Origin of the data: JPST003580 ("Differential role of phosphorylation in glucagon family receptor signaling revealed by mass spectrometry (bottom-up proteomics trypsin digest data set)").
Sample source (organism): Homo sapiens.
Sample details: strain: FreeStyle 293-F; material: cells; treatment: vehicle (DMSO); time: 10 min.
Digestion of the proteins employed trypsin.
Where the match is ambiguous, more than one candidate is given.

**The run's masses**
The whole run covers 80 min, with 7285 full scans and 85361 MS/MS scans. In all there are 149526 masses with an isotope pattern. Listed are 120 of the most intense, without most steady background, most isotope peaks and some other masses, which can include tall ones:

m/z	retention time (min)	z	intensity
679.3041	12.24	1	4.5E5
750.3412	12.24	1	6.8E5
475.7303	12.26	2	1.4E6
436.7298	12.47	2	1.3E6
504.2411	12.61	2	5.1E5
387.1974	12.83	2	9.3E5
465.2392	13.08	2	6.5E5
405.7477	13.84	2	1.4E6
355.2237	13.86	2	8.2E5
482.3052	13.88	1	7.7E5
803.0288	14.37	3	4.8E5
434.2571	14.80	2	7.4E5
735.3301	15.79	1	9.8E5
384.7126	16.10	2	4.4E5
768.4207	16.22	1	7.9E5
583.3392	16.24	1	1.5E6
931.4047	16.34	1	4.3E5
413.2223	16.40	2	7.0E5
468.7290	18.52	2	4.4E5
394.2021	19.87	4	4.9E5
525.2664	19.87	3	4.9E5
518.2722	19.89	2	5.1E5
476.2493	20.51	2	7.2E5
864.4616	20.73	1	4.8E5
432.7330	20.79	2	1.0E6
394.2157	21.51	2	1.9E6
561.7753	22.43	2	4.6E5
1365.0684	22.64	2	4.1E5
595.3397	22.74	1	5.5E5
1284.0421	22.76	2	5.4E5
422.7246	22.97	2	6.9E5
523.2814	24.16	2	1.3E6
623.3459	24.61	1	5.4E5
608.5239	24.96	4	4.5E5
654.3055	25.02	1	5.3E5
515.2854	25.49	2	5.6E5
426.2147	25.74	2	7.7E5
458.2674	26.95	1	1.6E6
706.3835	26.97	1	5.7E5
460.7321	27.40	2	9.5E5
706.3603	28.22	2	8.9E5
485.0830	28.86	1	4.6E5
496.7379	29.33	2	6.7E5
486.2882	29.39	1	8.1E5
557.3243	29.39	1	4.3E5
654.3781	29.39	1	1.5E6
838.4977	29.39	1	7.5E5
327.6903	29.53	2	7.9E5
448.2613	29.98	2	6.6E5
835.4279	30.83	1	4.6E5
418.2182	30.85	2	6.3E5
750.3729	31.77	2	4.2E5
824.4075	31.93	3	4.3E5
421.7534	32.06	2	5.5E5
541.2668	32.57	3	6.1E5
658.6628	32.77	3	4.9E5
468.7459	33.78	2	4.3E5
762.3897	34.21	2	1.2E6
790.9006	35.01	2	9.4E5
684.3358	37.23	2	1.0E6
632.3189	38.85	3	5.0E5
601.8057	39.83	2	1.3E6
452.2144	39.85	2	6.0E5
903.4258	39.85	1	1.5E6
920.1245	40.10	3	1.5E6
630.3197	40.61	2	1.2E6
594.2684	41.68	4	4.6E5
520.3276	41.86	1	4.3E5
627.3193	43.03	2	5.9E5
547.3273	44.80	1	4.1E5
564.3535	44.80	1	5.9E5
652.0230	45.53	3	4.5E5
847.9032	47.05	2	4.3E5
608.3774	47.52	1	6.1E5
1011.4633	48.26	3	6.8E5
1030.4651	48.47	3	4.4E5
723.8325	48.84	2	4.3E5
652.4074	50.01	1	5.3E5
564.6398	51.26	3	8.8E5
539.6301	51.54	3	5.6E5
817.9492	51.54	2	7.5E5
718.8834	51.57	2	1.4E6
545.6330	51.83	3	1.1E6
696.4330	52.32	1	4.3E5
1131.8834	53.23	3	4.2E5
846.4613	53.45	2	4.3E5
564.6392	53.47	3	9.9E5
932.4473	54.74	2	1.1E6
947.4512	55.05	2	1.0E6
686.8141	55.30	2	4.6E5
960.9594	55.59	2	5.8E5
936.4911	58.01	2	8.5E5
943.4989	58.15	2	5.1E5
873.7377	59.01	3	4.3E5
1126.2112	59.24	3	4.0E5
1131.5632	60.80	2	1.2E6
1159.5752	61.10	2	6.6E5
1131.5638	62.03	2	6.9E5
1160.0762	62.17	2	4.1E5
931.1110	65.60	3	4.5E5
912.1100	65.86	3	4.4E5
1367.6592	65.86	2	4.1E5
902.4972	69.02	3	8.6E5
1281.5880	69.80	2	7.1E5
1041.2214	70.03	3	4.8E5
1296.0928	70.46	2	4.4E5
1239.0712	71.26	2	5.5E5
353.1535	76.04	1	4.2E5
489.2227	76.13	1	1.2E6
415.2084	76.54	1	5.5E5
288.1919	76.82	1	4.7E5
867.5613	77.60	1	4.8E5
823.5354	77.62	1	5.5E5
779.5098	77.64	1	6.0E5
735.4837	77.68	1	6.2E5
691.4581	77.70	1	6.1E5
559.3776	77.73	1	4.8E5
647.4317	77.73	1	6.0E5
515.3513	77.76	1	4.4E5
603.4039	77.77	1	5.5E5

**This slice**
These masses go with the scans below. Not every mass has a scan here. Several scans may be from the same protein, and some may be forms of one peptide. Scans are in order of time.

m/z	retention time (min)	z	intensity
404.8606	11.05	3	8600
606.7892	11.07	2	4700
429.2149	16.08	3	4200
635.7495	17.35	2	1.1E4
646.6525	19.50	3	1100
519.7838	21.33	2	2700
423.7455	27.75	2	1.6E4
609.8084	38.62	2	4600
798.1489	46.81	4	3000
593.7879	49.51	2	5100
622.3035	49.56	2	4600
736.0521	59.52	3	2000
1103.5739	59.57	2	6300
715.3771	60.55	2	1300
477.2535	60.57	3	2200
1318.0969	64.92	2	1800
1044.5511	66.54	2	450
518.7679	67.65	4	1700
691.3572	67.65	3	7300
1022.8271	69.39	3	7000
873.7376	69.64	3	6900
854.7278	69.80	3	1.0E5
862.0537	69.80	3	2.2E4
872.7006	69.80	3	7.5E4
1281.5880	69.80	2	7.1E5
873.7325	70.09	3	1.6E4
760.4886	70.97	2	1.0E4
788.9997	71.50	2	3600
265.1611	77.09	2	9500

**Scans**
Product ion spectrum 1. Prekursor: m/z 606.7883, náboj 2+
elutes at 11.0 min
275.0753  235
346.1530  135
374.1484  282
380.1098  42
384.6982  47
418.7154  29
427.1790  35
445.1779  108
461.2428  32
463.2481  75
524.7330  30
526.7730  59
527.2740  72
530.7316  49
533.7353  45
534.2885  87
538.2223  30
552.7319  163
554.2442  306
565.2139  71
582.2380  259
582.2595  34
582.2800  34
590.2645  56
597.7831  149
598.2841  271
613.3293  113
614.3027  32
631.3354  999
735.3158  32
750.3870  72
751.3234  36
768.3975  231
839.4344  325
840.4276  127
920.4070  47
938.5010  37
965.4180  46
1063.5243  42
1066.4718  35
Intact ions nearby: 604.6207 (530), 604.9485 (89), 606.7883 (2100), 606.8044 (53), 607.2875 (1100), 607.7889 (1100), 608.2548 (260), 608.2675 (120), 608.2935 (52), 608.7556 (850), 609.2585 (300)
Putative IDs:
1. C(cam)NVAHPATNTK (0.99)
Fragment assignments:
* 463.2481 = y4
* 534.2885 = y5
* 631.3354 = y6
* 768.3975 = y7
* 384.6982 = y7 2+
* 839.4344 = y8
* 938.5010 = y9
* 526.7730 = y10 2+
* 275.0753 = b2
* 374.1484 = b3
* 445.1779 = b4
* 582.2380 = b5
* 965.4180 = b9
* 1066.4718 = b10
* 533.7353 = b10 2+
* 613.3293 = y6-H2O
* 614.3027 = y6-NH3
* 750.3870 = y7-H2O
* 461.2428 = y9-NH3 2+
* 427.1790 = b4-H2O
* 565.2139 = b5-NH3
* 524.7330 = b10-H2O 2+
* 346.1530 = a3
* 554.2442 = a5
* 597.7831 = precursor-H2O 2+
* 598.2841 = precursor-NH3 2+
* 527.2740 = y10 2+ 13C

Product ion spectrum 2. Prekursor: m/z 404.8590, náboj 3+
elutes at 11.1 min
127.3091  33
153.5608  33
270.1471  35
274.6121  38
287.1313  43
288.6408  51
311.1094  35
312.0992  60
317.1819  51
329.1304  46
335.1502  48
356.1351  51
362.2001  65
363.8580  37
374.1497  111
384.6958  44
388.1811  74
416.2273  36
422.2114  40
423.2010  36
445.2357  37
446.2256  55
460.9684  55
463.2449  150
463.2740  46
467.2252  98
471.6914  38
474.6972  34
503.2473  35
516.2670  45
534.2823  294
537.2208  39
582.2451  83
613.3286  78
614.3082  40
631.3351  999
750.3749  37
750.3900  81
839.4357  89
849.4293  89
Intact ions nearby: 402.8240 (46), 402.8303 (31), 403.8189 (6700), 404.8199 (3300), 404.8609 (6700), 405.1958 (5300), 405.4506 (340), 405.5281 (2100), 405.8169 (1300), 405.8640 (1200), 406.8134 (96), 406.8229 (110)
Same neutral mass as scan 1, at another charge and at about the same time. Shared peaks include scan 1's b3, b5, y4, y5, y6, y7 2+ and y8.
Putative IDs:
1. C(cam)NVAHPATNTK (0.99)
Fragment assignments:
* 362.2001 = y3
* 463.2449 = y4
* 534.2823 = y5
* 631.3351 = y6
* 384.6958 = y7 2+
* 839.4357 = y8
* 374.1497 = b3
* 582.2451 = b5
* 445.2357 = y4-H2O
* 446.2256 = y4-NH3
* 516.2670 = y5-H2O
* 613.3286 = y6-H2O
* 614.3082 = y6-NH3
* 750.3900 = y7-H2O
* 356.1351 = b3-H2O
* 474.6972 = b9-NH3 2+
* 287.1313 = int(ATN)
* 388.1811 = int(ATNT)
* 422.2114 = int(NVAH)

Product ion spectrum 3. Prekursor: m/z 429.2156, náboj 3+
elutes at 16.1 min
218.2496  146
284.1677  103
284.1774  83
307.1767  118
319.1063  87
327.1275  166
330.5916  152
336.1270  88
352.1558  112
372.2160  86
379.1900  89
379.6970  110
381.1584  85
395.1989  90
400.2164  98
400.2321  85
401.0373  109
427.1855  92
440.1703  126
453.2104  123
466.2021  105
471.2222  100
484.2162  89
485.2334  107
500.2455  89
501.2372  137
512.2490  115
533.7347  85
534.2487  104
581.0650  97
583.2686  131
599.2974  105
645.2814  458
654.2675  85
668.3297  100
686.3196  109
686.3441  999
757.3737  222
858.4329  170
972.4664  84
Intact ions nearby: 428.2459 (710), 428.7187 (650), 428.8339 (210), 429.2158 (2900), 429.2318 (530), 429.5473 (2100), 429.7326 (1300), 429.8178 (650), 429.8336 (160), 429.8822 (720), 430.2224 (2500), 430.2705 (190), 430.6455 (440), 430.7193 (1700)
Putative IDs:
1. AIENTASVSEHK (0.99)
Fragment assignments:
* 284.1677 = y2
* 500.2455 = y4
* 686.3441 = y6
* 757.3737 = y7
* 379.1900 = y7 2+
* 858.4329 = y8
* 972.4664 = y9
* 395.1989 = y3-H2O
* 668.3297 = y6-H2O
* 599.2974 = y11-NH3 2+
* 583.2686 = b6-NH3

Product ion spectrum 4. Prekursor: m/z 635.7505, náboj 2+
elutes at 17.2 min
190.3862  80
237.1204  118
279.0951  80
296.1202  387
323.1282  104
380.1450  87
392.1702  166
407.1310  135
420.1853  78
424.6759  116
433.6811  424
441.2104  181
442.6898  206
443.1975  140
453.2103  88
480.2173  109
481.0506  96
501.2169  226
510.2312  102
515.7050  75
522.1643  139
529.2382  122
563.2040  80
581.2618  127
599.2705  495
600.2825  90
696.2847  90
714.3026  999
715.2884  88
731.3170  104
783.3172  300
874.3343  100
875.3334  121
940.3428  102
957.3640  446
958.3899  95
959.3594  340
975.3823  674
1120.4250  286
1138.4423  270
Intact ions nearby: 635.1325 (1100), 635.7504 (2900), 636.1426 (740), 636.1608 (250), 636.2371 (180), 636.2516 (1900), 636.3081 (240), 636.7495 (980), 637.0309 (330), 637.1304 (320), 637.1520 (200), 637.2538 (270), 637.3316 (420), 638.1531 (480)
Putative IDs:
1. TPQNSADC(cam)TYN (0.95)
Fragment assignments:
* 296.1202 = y2
* 441.2104 = b4
* 599.2705 = b6
* 714.3026 = b7
* 874.3343 = b8
* 975.3823 = b9
* 1138.4423 = b10
* 279.0951 = y2-NH3
* 380.1450 = y3-NH3
* 510.2312 = b5-H2O
* 581.2618 = b6-H2O
* 696.2847 = b7-H2O
* 957.3640 = b9-H2O
* 1120.4250 = b10-H2O

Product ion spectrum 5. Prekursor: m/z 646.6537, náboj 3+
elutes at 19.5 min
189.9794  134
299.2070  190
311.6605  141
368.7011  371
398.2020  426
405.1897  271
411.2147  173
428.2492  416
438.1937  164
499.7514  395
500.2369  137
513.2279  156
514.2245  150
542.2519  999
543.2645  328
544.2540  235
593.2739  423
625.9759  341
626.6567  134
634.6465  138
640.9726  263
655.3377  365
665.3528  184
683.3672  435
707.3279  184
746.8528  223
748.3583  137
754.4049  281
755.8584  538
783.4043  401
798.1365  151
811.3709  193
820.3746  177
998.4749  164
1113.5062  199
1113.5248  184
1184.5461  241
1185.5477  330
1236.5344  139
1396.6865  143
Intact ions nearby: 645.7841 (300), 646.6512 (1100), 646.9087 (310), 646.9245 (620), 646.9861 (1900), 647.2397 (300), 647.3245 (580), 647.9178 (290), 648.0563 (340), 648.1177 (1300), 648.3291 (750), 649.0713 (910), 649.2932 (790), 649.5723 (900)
Putative IDs:
1. (cam)-KIEPGTAADSQQIHEEK (0.70)
Fragment assignments:
* 405.1897 = y3
* 542.2519 = y4
* 655.3377 = y5
* 783.4043 = y6
* 998.4749 = y8
* 499.7514 = y8 2+
* 1113.5248 = y9
* 1184.5461 = y10
* 707.3279 = y13 2+
* 755.8584 = y14 2+
* 820.3746 = y15 2+
* 299.2070 = b2
* 428.2492 = b3
* 683.3672 = b6
* 754.4049 = b7
* 1396.6865 = b13
* 746.8528 = y14-H2O 2+
* 811.3709 = y15-H2O 2+
* 411.2147 = b3-NH3
* 665.3528 = b6-H2O
* 368.7011 = b7-H2O 2+
* 640.9726 = precursor-NH3 3+
* 398.2020 = int(PGTAA)
* 513.2279 = int(PGTAAD)
* 1185.5477 = y10 13C

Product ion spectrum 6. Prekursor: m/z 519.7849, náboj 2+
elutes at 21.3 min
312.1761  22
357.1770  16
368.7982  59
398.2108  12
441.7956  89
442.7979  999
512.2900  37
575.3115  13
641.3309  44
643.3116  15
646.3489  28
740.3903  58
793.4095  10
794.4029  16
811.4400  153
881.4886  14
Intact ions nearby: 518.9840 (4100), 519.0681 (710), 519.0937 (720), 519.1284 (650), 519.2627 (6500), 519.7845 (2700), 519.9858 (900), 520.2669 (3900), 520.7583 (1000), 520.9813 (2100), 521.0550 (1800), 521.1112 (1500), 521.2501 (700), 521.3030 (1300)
Putative IDs:
1. (cam)-AVAVESIHR (0.70)
Fragment assignments:
* 312.1761 = y2
* 512.2900 = y4
* 641.3309 = y5
* 740.3903 = y6
* 811.4400 = y7
* 794.4029 = y7-NH3

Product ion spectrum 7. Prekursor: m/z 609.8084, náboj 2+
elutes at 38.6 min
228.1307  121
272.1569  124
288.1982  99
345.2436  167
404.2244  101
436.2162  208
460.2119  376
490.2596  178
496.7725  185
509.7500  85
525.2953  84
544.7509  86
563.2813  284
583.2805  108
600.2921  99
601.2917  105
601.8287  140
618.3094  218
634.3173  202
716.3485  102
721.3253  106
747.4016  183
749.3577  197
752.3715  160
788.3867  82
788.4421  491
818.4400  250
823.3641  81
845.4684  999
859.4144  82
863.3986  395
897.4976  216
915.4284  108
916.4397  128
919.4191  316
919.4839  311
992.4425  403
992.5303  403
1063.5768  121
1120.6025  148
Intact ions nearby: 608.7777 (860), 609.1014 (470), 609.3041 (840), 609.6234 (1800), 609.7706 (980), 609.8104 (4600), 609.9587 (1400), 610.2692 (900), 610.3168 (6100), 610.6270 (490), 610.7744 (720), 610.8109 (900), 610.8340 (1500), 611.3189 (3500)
Putative IDs:
1. LLENMQSDLR (0.99)
Fragment assignments:
* 288.1982 = y2
* 490.2596 = y4
* 618.3094 = y5
* 749.3577 = y6
* 863.3986 = y7
* 992.4425 = y8
* 601.2917 = b5
* 544.7509 = y9-NH3 2+
* 583.2805 = b5-H2O

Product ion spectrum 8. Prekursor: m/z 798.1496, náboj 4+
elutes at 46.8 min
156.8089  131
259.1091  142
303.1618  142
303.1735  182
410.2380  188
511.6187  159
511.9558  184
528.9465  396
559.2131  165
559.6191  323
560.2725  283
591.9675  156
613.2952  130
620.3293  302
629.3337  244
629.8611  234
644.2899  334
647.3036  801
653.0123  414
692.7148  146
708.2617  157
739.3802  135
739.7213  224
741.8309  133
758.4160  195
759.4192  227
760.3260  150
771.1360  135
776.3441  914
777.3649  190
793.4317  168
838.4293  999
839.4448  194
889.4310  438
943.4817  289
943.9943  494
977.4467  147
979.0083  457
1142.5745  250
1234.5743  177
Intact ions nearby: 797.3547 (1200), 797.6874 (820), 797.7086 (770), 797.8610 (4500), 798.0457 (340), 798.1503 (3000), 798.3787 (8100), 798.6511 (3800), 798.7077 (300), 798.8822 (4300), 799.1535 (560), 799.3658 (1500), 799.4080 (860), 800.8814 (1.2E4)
Putative IDs:
1. RAPLRPEVPEIQEC(cam)PIAQESLESQEQR (0.90)
Fragment assignments:
* 303.1735 = y2
* 560.2725 = y4
* 647.3036 = y5
* 776.3441 = y6
* 889.4310 = y7
* 629.8611 = b11 2+
* 758.4160 = b13 2+
* 838.4293 = b14 2+
* 943.4817 = b16 2+
* 629.3337 = b16 3+
* 979.0083 = b17 2+
* 653.0123 = b17 3+
* 644.2899 = y11-NH3 2+
* 1142.5745 = b20-NH3 2+
* 410.2380 = int(PIAQ)

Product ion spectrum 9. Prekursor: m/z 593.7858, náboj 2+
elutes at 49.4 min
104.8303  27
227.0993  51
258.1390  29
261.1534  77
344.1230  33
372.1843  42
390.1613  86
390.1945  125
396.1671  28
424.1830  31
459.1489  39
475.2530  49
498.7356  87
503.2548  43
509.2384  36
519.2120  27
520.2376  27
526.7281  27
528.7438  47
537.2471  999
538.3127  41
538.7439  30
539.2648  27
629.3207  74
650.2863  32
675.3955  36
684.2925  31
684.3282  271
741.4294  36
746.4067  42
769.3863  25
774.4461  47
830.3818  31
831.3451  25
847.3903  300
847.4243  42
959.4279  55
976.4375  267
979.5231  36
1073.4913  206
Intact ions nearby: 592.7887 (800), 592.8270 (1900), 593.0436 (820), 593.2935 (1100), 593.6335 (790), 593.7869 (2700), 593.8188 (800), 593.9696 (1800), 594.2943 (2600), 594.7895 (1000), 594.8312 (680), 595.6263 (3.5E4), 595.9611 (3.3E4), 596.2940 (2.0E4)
Putative IDs:
1. LPEYFFENK (0.99)
Fragment assignments:
* 261.1534 = y2
* 390.1945 = y3
* 684.3282 = y5
* 847.3903 = y6
* 976.4375 = y7
* 1073.4913 = y8
* 537.2471 = y8 2+
* 503.2548 = b4
* 372.1843 = y3-H2O
* 520.2376 = y4-NH3
* 475.2530 = a4
* 227.0993 = int(PE)
* 390.1613 = int(PEY)
* 424.1830 = int(FFE)
* 684.2925 = int(PEYFF)

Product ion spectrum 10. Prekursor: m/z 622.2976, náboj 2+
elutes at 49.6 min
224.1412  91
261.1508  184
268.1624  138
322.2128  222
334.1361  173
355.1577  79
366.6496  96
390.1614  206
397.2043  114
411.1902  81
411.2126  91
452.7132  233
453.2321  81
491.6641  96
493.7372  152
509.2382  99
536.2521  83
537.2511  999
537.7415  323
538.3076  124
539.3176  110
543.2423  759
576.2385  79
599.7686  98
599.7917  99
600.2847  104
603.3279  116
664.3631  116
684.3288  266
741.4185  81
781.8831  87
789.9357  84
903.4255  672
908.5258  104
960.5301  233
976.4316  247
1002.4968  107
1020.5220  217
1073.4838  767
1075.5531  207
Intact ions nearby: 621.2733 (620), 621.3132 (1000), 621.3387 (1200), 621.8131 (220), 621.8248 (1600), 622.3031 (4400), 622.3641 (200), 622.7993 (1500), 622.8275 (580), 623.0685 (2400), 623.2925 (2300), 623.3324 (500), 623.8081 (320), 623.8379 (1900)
Against scan 9, this peptide measures about 57.02 Da heavier. The peaks in common include scan 9's y2, y5, y7, y8 and y8 2+.
Putative IDs:
1. (cam)-LPEYFFENK (0.85)
Fragment assignments:
* 261.1508 = y2
* 684.3288 = y5
* 976.4316 = y7
* 1073.4838 = y8
* 537.2511 = y8 2+
* 268.1624 = b2
* 397.2043 = b3
* 390.1614 = int(PEY)

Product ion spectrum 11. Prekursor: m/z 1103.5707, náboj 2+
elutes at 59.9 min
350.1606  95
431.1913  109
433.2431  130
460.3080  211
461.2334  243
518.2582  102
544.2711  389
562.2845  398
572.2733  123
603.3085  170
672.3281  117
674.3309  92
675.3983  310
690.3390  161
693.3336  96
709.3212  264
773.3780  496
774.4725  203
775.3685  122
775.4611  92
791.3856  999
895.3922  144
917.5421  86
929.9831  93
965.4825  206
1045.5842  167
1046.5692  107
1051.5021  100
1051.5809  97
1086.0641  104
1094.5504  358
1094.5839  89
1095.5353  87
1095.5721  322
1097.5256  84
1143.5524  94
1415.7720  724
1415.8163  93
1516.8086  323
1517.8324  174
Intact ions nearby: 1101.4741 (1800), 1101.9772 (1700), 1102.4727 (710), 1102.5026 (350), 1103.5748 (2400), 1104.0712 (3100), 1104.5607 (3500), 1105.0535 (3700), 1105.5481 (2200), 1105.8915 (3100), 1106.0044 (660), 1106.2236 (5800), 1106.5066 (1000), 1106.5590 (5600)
Putative IDs:
1. AFELTQTPSSVEAAVGGTVTIK (0.90)
Fragment assignments:
* 460.3080 = y4
* 675.3983 = y7
* 774.4725 = y8
* 1045.5842 = y11
* 1415.7720 = y15
* 1516.8086 = y16
* 461.2334 = b4
* 562.2845 = b5
* 690.3390 = b6
* 791.3856 = b7
* 544.2711 = b5-H2O
* 672.3281 = b6-H2O
* 773.3780 = b7-H2O
* 1143.5524 = b11-H2O
* 433.2431 = a4
* 1094.5839 = precursor-H2O 2+

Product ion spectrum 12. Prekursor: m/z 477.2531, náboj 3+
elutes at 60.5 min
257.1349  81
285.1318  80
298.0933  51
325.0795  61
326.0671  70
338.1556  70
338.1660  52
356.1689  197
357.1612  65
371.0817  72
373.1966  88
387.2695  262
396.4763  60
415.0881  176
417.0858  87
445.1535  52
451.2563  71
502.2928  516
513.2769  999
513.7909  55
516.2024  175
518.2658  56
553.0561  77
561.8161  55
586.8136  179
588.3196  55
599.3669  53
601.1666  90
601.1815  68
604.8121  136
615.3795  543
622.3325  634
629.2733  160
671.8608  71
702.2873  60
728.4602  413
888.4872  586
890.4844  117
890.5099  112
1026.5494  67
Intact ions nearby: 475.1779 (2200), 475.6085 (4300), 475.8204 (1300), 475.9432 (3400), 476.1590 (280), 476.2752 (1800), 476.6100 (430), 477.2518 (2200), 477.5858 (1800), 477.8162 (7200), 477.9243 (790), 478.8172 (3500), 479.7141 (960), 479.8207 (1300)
Putative IDs:
1. SVAFHC(cam)LLDLVR (0.99)
Fragment assignments:
* 387.2695 = y3
* 502.2928 = y4
* 615.3795 = y5
* 728.4602 = y6
* 888.4872 = y7
* 513.2769 = y8 2+
* 586.8136 = y9 2+
* 622.3325 = y10 2+
* 671.8608 = y11 2+
* 702.2873 = b6
* 285.1318 = int(FH)
* 298.0933 = int(HC(cam))
* 356.1689 = int(AFH)

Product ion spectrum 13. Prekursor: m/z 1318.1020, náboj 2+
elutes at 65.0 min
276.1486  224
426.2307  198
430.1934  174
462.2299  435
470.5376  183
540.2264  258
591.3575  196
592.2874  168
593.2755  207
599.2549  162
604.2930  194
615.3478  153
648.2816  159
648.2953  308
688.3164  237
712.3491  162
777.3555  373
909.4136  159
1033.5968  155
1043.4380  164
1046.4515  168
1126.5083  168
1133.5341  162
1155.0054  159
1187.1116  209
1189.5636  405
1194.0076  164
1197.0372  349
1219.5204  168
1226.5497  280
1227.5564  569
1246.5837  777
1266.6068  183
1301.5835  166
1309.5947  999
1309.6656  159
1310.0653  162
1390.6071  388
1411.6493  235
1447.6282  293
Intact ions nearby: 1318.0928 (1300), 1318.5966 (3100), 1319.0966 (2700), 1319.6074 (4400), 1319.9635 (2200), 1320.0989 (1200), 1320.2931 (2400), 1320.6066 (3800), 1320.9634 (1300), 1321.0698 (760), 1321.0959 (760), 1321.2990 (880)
Putative IDs:
1. SVSLTC(cam)M(ox)INGFYPSDISVE(cam)WEK (0.35)
Fragment assignments:
* 462.2299 = y3
* 1246.5837 = y10
* 648.2953 = b6
* 1226.5497 = b11
* 1309.5947 = precursor-NH3 2+

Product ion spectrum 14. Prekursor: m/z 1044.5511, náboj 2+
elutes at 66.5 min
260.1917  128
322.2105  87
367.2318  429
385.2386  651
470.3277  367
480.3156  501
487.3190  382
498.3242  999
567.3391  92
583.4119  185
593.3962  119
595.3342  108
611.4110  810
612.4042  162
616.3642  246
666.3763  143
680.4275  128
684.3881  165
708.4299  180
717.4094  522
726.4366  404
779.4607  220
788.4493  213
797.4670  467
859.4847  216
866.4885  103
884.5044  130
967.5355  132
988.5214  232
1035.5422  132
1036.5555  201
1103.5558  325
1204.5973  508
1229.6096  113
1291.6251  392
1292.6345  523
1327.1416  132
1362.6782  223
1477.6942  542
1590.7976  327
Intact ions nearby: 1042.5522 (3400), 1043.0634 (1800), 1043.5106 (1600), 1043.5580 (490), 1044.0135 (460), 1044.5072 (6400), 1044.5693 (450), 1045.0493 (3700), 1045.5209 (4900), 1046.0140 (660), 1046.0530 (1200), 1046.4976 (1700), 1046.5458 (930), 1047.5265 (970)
Putative IDs:
1. ALSLLLDASTDEAATENILK (0.99)
Fragment assignments:
* 260.1917 = y2
* 487.3190 = y4
* 616.3642 = y5
* 717.4094 = y6
* 788.4493 = y7
* 859.4847 = y8
* 988.5214 = y9
* 1103.5558 = y10
* 1204.5973 = y11
* 1291.6251 = y12
* 1362.6782 = y13
* 1477.6942 = y14
* 1590.7976 = y15
* 385.2386 = b4
* 498.3242 = b5
* 611.4110 = b6
* 726.4366 = b7
* 797.4670 = b8
* 884.5044 = b9
* 1229.6096 = b12
* 367.2318 = b4-H2O
* 480.3156 = b5-H2O
* 593.3962 = b6-H2O
* 708.4299 = b7-H2O
* 779.4607 = b8-H2O
* 866.4885 = b9-H2O
* 967.5355 = b10-H2O
* 470.3277 = a5
* 583.4119 = a6
* 1035.5422 = precursor-H2O 2+
* 1292.6345 = y12 13C

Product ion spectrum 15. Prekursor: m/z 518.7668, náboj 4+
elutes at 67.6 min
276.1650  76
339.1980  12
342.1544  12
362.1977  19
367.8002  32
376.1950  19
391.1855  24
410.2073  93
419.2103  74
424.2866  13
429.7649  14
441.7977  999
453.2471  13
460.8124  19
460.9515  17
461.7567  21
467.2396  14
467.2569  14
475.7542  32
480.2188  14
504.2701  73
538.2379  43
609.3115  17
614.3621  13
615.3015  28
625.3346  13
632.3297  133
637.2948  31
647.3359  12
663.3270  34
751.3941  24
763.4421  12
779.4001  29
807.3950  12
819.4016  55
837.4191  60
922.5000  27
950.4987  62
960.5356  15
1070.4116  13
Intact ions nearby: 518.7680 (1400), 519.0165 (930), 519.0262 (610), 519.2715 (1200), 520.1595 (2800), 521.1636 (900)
Putative IDs:
1. HREDVLSLLETFQLDTR (0.99)
Fragment assignments:
* 276.1650 = y2
* 391.1855 = y3
* 504.2701 = y4
* 632.3297 = y5
* 779.4001 = y6
* 538.2379 = b4
* 637.2948 = b5
* 837.4191 = b7
* 419.2103 = b7 2+
* 950.4987 = b8
* 475.7542 = b8 2+
* 647.3359 = b11 2+
* 615.3015 = y5-NH3
* 819.4016 = b7-H2O
* 410.2073 = b7-H2O 2+
* 467.2396 = b8-NH3 2+
* 922.5000 = a8

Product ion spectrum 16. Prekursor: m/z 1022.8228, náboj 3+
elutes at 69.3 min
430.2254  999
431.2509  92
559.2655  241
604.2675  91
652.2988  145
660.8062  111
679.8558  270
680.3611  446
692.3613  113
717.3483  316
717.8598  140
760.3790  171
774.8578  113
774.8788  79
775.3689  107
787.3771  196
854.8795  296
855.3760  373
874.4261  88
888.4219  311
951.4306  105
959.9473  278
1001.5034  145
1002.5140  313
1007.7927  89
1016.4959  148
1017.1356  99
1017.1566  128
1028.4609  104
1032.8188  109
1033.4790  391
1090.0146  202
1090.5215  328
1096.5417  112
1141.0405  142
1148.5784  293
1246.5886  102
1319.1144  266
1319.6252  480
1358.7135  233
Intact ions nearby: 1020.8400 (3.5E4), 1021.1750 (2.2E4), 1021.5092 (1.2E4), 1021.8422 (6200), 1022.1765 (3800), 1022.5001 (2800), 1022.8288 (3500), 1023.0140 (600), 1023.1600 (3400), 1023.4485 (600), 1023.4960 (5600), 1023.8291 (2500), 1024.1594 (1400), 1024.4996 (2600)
Putative IDs:
1. QHNGNLEEIDGLLDC(cam)PIFLTDLEPGEK (0.90)
Fragment assignments:
* 430.2254 = y4
* 559.2655 = y5
* 787.3771 = y7
* 888.4219 = y8
* 1001.5034 = y9
* 1148.5784 = y10
* 1358.7135 = y12
* 679.8558 = y12 2+
* 1016.4959 = y18 2+
* 604.2675 = b11 2+
* 660.8062 = b12 2+
* 717.3483 = b13 2+
* 774.8578 = b14 2+
* 854.8795 = b15 2+
* 959.9473 = b17 2+
* 1033.4790 = b18 2+
* 1090.0146 = b19 2+
* 1319.1144 = b23 2+
* 652.2988 = b12-NH3 2+
* 951.4306 = b17-NH3 2+
* 1017.1566 = precursor-NH3 3+
* 680.3611 = y12 2+ 13C
* 855.3760 = b15 2+ 13C
* 1090.5215 = b19 2+ 13C
* 1319.6252 = b23 2+ 13C

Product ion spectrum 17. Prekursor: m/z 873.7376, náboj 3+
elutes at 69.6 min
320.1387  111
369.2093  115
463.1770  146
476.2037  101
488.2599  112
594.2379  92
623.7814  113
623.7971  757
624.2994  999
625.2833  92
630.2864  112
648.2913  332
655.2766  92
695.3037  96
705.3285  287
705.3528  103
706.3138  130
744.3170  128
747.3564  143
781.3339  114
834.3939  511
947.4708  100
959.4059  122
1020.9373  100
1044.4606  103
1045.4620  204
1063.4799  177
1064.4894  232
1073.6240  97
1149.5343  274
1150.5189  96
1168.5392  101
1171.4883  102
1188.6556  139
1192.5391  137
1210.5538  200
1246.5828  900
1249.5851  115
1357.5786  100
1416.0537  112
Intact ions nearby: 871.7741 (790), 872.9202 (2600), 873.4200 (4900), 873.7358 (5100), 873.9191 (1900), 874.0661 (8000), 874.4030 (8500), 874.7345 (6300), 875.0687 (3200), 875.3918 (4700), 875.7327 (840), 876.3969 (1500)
Putative IDs:
1. SVSLTC(cam)MINGFYPSDISVE(cam)WEK (0.20)
2. SVSLTC(cam)MINGFYPSDISVEWE(cam)K (0.20)
Fragment assignments (first sequence):
* 747.3564 = y5
* 834.3939 = y6
* 947.4708 = y7
* 1149.5343 = y9
* 1246.5828 = y10
* 623.7971 = y10 2+
* 705.3285 = y11 2+
* 488.2599 = b5
* 648.2913 = b6
* 1063.4799 = b10
* 1210.5538 = b11
* 369.2093 = b4-H2O
* 630.2864 = b6-H2O
* 1045.4620 = b10-H2O
* 1192.5391 = b11-H2O
* 463.1770 = int(YPSD)
* 624.2994 = y10 2+ 13C
* 1064.4894 = b10 13C

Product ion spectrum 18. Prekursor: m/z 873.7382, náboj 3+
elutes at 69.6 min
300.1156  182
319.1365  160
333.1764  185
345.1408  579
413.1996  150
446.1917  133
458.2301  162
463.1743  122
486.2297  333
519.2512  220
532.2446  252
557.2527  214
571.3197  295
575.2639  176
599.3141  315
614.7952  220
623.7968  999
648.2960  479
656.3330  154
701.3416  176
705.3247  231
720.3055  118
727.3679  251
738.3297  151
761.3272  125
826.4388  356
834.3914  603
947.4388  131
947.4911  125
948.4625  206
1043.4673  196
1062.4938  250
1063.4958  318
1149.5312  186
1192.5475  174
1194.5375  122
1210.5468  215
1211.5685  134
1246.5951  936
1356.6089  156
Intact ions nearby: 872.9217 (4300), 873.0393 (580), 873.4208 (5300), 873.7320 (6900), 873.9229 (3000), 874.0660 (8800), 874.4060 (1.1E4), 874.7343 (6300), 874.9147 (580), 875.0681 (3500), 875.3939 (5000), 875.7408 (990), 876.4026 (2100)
Putative IDs:
1. SVSLTC(cam)MINGFYPSDISVEWE(cam)K (0.35)
Fragment assignments:
* 333.1764 = y2
* 519.2512 = y3
* 834.3914 = y6
* 1062.4938 = y8
* 1149.5312 = y9
* 575.2639 = y9 2+
* 1246.5951 = y10
* 623.7968 = y10 2+
* 705.3247 = y11 2+
* 648.2960 = b6
* 1063.4958 = b10
* 1210.5468 = b11
* 614.7952 = y10-H2O 2+
* 761.3272 = b7-H2O
* 1192.5475 = b11-H2O
* 300.1156 = int(PSD)
* 319.1365 = int(NGF)
* 413.1996 = int(PSDI)
* 463.1743 = int(YPSD)

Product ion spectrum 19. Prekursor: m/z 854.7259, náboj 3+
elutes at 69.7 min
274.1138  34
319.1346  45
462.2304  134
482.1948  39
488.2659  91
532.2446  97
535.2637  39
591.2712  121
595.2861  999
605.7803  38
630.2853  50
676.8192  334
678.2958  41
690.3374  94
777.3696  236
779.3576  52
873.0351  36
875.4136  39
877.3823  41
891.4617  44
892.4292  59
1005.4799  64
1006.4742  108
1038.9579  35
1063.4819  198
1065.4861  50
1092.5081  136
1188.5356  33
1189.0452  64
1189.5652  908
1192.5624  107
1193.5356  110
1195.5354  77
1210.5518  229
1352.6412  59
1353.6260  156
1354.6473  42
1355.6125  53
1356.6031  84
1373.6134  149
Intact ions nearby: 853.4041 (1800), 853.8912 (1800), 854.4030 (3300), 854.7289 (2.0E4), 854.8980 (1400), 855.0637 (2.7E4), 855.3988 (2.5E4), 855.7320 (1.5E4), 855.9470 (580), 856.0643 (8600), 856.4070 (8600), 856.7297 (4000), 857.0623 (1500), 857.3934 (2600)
Putative IDs:
1. SVSLTC(cam)MINGFYPSDISVEWEK (0.99)
Fragment assignments:
* 462.2304 = y3
* 591.2712 = y4
* 690.3374 = y5
* 777.3696 = y6
* 1005.4799 = y8
* 1092.5081 = y9
* 1189.5652 = y10
* 595.2861 = y10 2+
* 1352.6412 = y11
* 676.8192 = y11 2+
* 1188.5356 = y20 2+
* 488.2659 = b5
* 892.4292 = b8
* 1006.4742 = b9
* 1063.4819 = b10
* 1210.5518 = b11
* 1373.6134 = b12
* 630.2853 = b6-H2O
* 1193.5356 = b11-NH3
* 1355.6125 = b12-H2O
* 1356.6031 = b12-NH3
* 1189.0452 = y20 2+ 13C

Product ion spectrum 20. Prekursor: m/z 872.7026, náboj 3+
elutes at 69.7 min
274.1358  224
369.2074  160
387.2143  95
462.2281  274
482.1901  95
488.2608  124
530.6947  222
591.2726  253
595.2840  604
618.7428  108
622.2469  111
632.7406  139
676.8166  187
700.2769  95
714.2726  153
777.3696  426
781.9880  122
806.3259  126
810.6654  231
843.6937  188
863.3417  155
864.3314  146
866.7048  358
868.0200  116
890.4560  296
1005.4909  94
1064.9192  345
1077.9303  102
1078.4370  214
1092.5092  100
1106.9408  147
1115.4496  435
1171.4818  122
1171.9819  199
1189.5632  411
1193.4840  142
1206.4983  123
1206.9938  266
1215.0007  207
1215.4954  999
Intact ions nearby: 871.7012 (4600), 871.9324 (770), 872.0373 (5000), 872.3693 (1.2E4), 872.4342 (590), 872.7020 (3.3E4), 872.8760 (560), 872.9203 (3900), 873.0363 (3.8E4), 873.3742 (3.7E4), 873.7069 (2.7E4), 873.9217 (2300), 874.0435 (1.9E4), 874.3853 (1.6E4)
Putative IDs: unassigned

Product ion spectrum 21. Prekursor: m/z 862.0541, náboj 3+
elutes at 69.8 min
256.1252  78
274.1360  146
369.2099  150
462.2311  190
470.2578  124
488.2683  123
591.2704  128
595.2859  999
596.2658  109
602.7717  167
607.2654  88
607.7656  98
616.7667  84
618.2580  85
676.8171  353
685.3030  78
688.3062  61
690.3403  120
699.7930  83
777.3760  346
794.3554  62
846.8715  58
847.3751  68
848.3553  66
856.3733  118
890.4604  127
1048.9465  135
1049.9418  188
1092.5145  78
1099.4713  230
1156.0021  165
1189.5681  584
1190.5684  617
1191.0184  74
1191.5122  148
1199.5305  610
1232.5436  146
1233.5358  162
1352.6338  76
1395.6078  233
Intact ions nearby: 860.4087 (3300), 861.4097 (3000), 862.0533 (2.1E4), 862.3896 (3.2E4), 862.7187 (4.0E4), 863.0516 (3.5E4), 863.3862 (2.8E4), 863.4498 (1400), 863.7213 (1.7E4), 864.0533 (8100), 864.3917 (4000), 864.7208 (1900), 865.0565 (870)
Putative IDs: not identified

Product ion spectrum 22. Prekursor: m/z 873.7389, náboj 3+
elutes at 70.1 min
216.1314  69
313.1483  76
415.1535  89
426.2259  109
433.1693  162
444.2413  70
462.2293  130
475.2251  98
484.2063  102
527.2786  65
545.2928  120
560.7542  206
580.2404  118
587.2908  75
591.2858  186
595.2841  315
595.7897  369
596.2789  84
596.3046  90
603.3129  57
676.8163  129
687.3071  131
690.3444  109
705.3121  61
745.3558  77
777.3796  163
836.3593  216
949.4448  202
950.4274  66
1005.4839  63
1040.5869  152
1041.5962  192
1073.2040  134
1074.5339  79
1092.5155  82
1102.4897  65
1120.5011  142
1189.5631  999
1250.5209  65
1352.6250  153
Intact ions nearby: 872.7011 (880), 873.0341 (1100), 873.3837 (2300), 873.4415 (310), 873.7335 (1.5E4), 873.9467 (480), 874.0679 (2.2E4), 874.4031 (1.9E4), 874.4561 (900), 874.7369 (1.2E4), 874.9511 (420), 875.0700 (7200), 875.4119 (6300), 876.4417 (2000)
Against scan 19, this peptide measures about 57.04 Da heavier. Recurring here: scan 19's y5, y6, y8, y9, y10, y10 2+, y11 and y11 2+. Shifted by that mass: that scan's b5 to 545.2928, b10 to 1120.5011.
Putative IDs:
1. (cam)-SVSLTC(cam)MINGFYPSDISVEWEK (0.75)
Fragment assignments:
* 462.2293 = y3
* 591.2858 = y4
* 690.3444 = y5
* 777.3796 = y6
* 1005.4839 = y8
* 1092.5155 = y9
* 1189.5631 = y10
* 595.2841 = y10 2+
* 1352.6250 = y11
* 676.8163 = y11 2+
* 444.2413 = b4
* 545.2928 = b5
* 705.3121 = b6
* 836.3593 = b7
* 949.4448 = b8
* 1120.5011 = b10
* 313.1483 = b3-H2O
* 426.2259 = b4-H2O
* 527.2786 = b5-H2O
* 687.3071 = b6-H2O
* 1102.4897 = b10-H2O
* 1250.5209 = b11-NH3
* 216.1314 = a2
* 595.7897 = y10 2+ 13C

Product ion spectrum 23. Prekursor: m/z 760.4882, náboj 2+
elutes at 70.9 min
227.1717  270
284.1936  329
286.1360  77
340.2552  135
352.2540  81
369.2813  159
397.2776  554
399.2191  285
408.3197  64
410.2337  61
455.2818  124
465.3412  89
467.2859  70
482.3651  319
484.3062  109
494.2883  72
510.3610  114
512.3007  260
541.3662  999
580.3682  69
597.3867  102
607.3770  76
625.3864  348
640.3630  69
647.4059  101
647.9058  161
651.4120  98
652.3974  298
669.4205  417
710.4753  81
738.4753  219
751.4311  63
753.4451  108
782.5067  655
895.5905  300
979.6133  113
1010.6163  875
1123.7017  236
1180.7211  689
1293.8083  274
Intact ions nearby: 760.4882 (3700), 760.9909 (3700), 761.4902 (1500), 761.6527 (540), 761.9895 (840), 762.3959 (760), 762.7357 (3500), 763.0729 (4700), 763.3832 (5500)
Putative IDs:
1. LLLGIDILQPAIIK (0.99)
Fragment assignments:
* 541.3662 = y5
* 669.4205 = y6
* 782.5067 = y7
* 895.5905 = y8
* 1010.6163 = y9
* 1123.7017 = y10
* 1180.7211 = y11
* 1293.8083 = y12
* 647.4059 = y12 2+
* 227.1717 = b2
* 340.2552 = b3
* 397.2776 = b4
* 510.3610 = b5
* 625.3864 = b6
* 738.4753 = b7
* 979.6133 = b9
* 652.3974 = y6-NH3
* 607.3770 = b6-H2O
* 369.2813 = a4
* 482.3651 = a5
* 710.4753 = a7
* 284.1936 = int(LLG)
* 286.1360 = int(GID)
* 399.2191 = int(LGID)
* 410.2337 = int(LQPA)
* 455.2818 = int(IDIL)

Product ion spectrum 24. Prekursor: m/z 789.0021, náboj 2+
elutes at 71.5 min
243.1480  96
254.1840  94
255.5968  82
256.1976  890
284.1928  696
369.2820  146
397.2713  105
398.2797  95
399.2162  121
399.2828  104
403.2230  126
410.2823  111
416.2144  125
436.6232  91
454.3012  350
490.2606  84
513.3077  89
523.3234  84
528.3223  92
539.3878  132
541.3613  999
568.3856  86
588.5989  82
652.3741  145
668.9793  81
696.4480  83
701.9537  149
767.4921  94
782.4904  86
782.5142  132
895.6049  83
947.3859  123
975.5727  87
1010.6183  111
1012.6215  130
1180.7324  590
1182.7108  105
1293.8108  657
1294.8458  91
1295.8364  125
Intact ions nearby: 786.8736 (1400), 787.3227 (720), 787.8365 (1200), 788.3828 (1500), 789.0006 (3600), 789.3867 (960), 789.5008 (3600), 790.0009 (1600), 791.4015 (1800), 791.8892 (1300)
Compared with scan 23, this peptide measures about 57.03 Da heavier. The peaks in common include scan 23's y5, y7, y8, y9, y11 and y12. Moved by the same mass: scan 23's b2 to 284.1928, b4 to 454.3012.
Putative IDs:
1. (cam)-LLLGIDILQPAIIK (0.75)
Fragment assignments:
* 541.3613 = y5
* 782.5142 = y7
* 895.6049 = y8
* 1010.6183 = y9
* 1180.7324 = y11
* 1293.8108 = y12
* 284.1928 = b2
* 454.3012 = b4
* 256.1976 = a2
* 369.2820 = a3

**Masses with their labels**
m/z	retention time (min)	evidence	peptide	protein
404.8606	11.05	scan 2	C(cam)NVAHPATNTK	-
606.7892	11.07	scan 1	C(cam)NVAHPATNTK	-
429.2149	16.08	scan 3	AIENTASVSEHK	FANCD2
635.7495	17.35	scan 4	TPQNSADC(cam)TYN	-
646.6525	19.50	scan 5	(cam)-KIEPGTAADSQQIHEEK (uncertain)	FANCD2, if the peptide is right
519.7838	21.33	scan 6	(cam)-AVAVESIHR (uncertain)	MON2, if the peptide is right
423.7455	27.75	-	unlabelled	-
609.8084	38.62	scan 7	LLENMQSDLR	MON2
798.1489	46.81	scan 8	RAPLRPEVPEIQEC(cam)PIAQESLESQEQR	GEMIN7
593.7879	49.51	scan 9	LPEYFFENK	FANCD2
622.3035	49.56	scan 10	(cam)-LPEYFFENK	FANCD2
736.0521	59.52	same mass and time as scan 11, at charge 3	AFELTQTPSSVEAAVGGTVTIK	-
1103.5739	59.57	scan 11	AFELTQTPSSVEAAVGGTVTIK	-
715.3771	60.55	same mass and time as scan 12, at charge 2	SVAFHC(cam)LLDLVR	MON2
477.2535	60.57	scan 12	SVAFHC(cam)LLDLVR	MON2
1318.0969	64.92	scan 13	SVSLTC(cam)M(ox)INGFYPSDISVE(cam)WEK (only a guess)	-
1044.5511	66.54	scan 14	ALSLLLDASTDEAATENILK	MON2
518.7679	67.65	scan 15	HREDVLSLLETFQLDTR	FANCD2
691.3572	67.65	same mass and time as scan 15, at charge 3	HREDVLSLLETFQLDTR	FANCD2
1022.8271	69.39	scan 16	QHNGNLEEIDGLLDC(cam)PIFLTDLEPGEK	FANCD2
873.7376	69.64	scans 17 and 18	SVSLTC(cam)MINGFYPSDISVEWE(cam)K (only a guess)	-
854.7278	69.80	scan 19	SVSLTC(cam)MINGFYPSDISVEWEK	-
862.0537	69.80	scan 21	unlabelled	-
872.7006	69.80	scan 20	unlabelled	-
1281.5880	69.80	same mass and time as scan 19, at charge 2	SVSLTC(cam)MINGFYPSDISVEWEK	-
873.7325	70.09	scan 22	(cam)-SVSLTC(cam)MINGFYPSDISVEWEK (uncertain)	-
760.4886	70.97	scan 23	LLLGIDILQPAIIK	FANCD2
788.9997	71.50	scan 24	(cam)-LLLGIDILQPAIIK (uncertain)	FANCD2, if the peptide is right
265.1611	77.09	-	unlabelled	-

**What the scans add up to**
- Scans 3, 9, 10, 15, 16 and 23: 5 peptides of Fanconi anemia group D2 protein (FANCD2, Q9BXW9). These scans cover residues 138-151, 157-165, 367-378, 744-770 and 1320-1336 of its 1451 residues. Scans 5 and 24 may belong here too.
- Scans 7, 12 and 14: 3 peptides of Protein MON2 homolog (MON2, Q7Z3U7). These scans cover residues 13-22, 486-497 and 564-583 of its 1717 residues. Scan 6 may belong here too.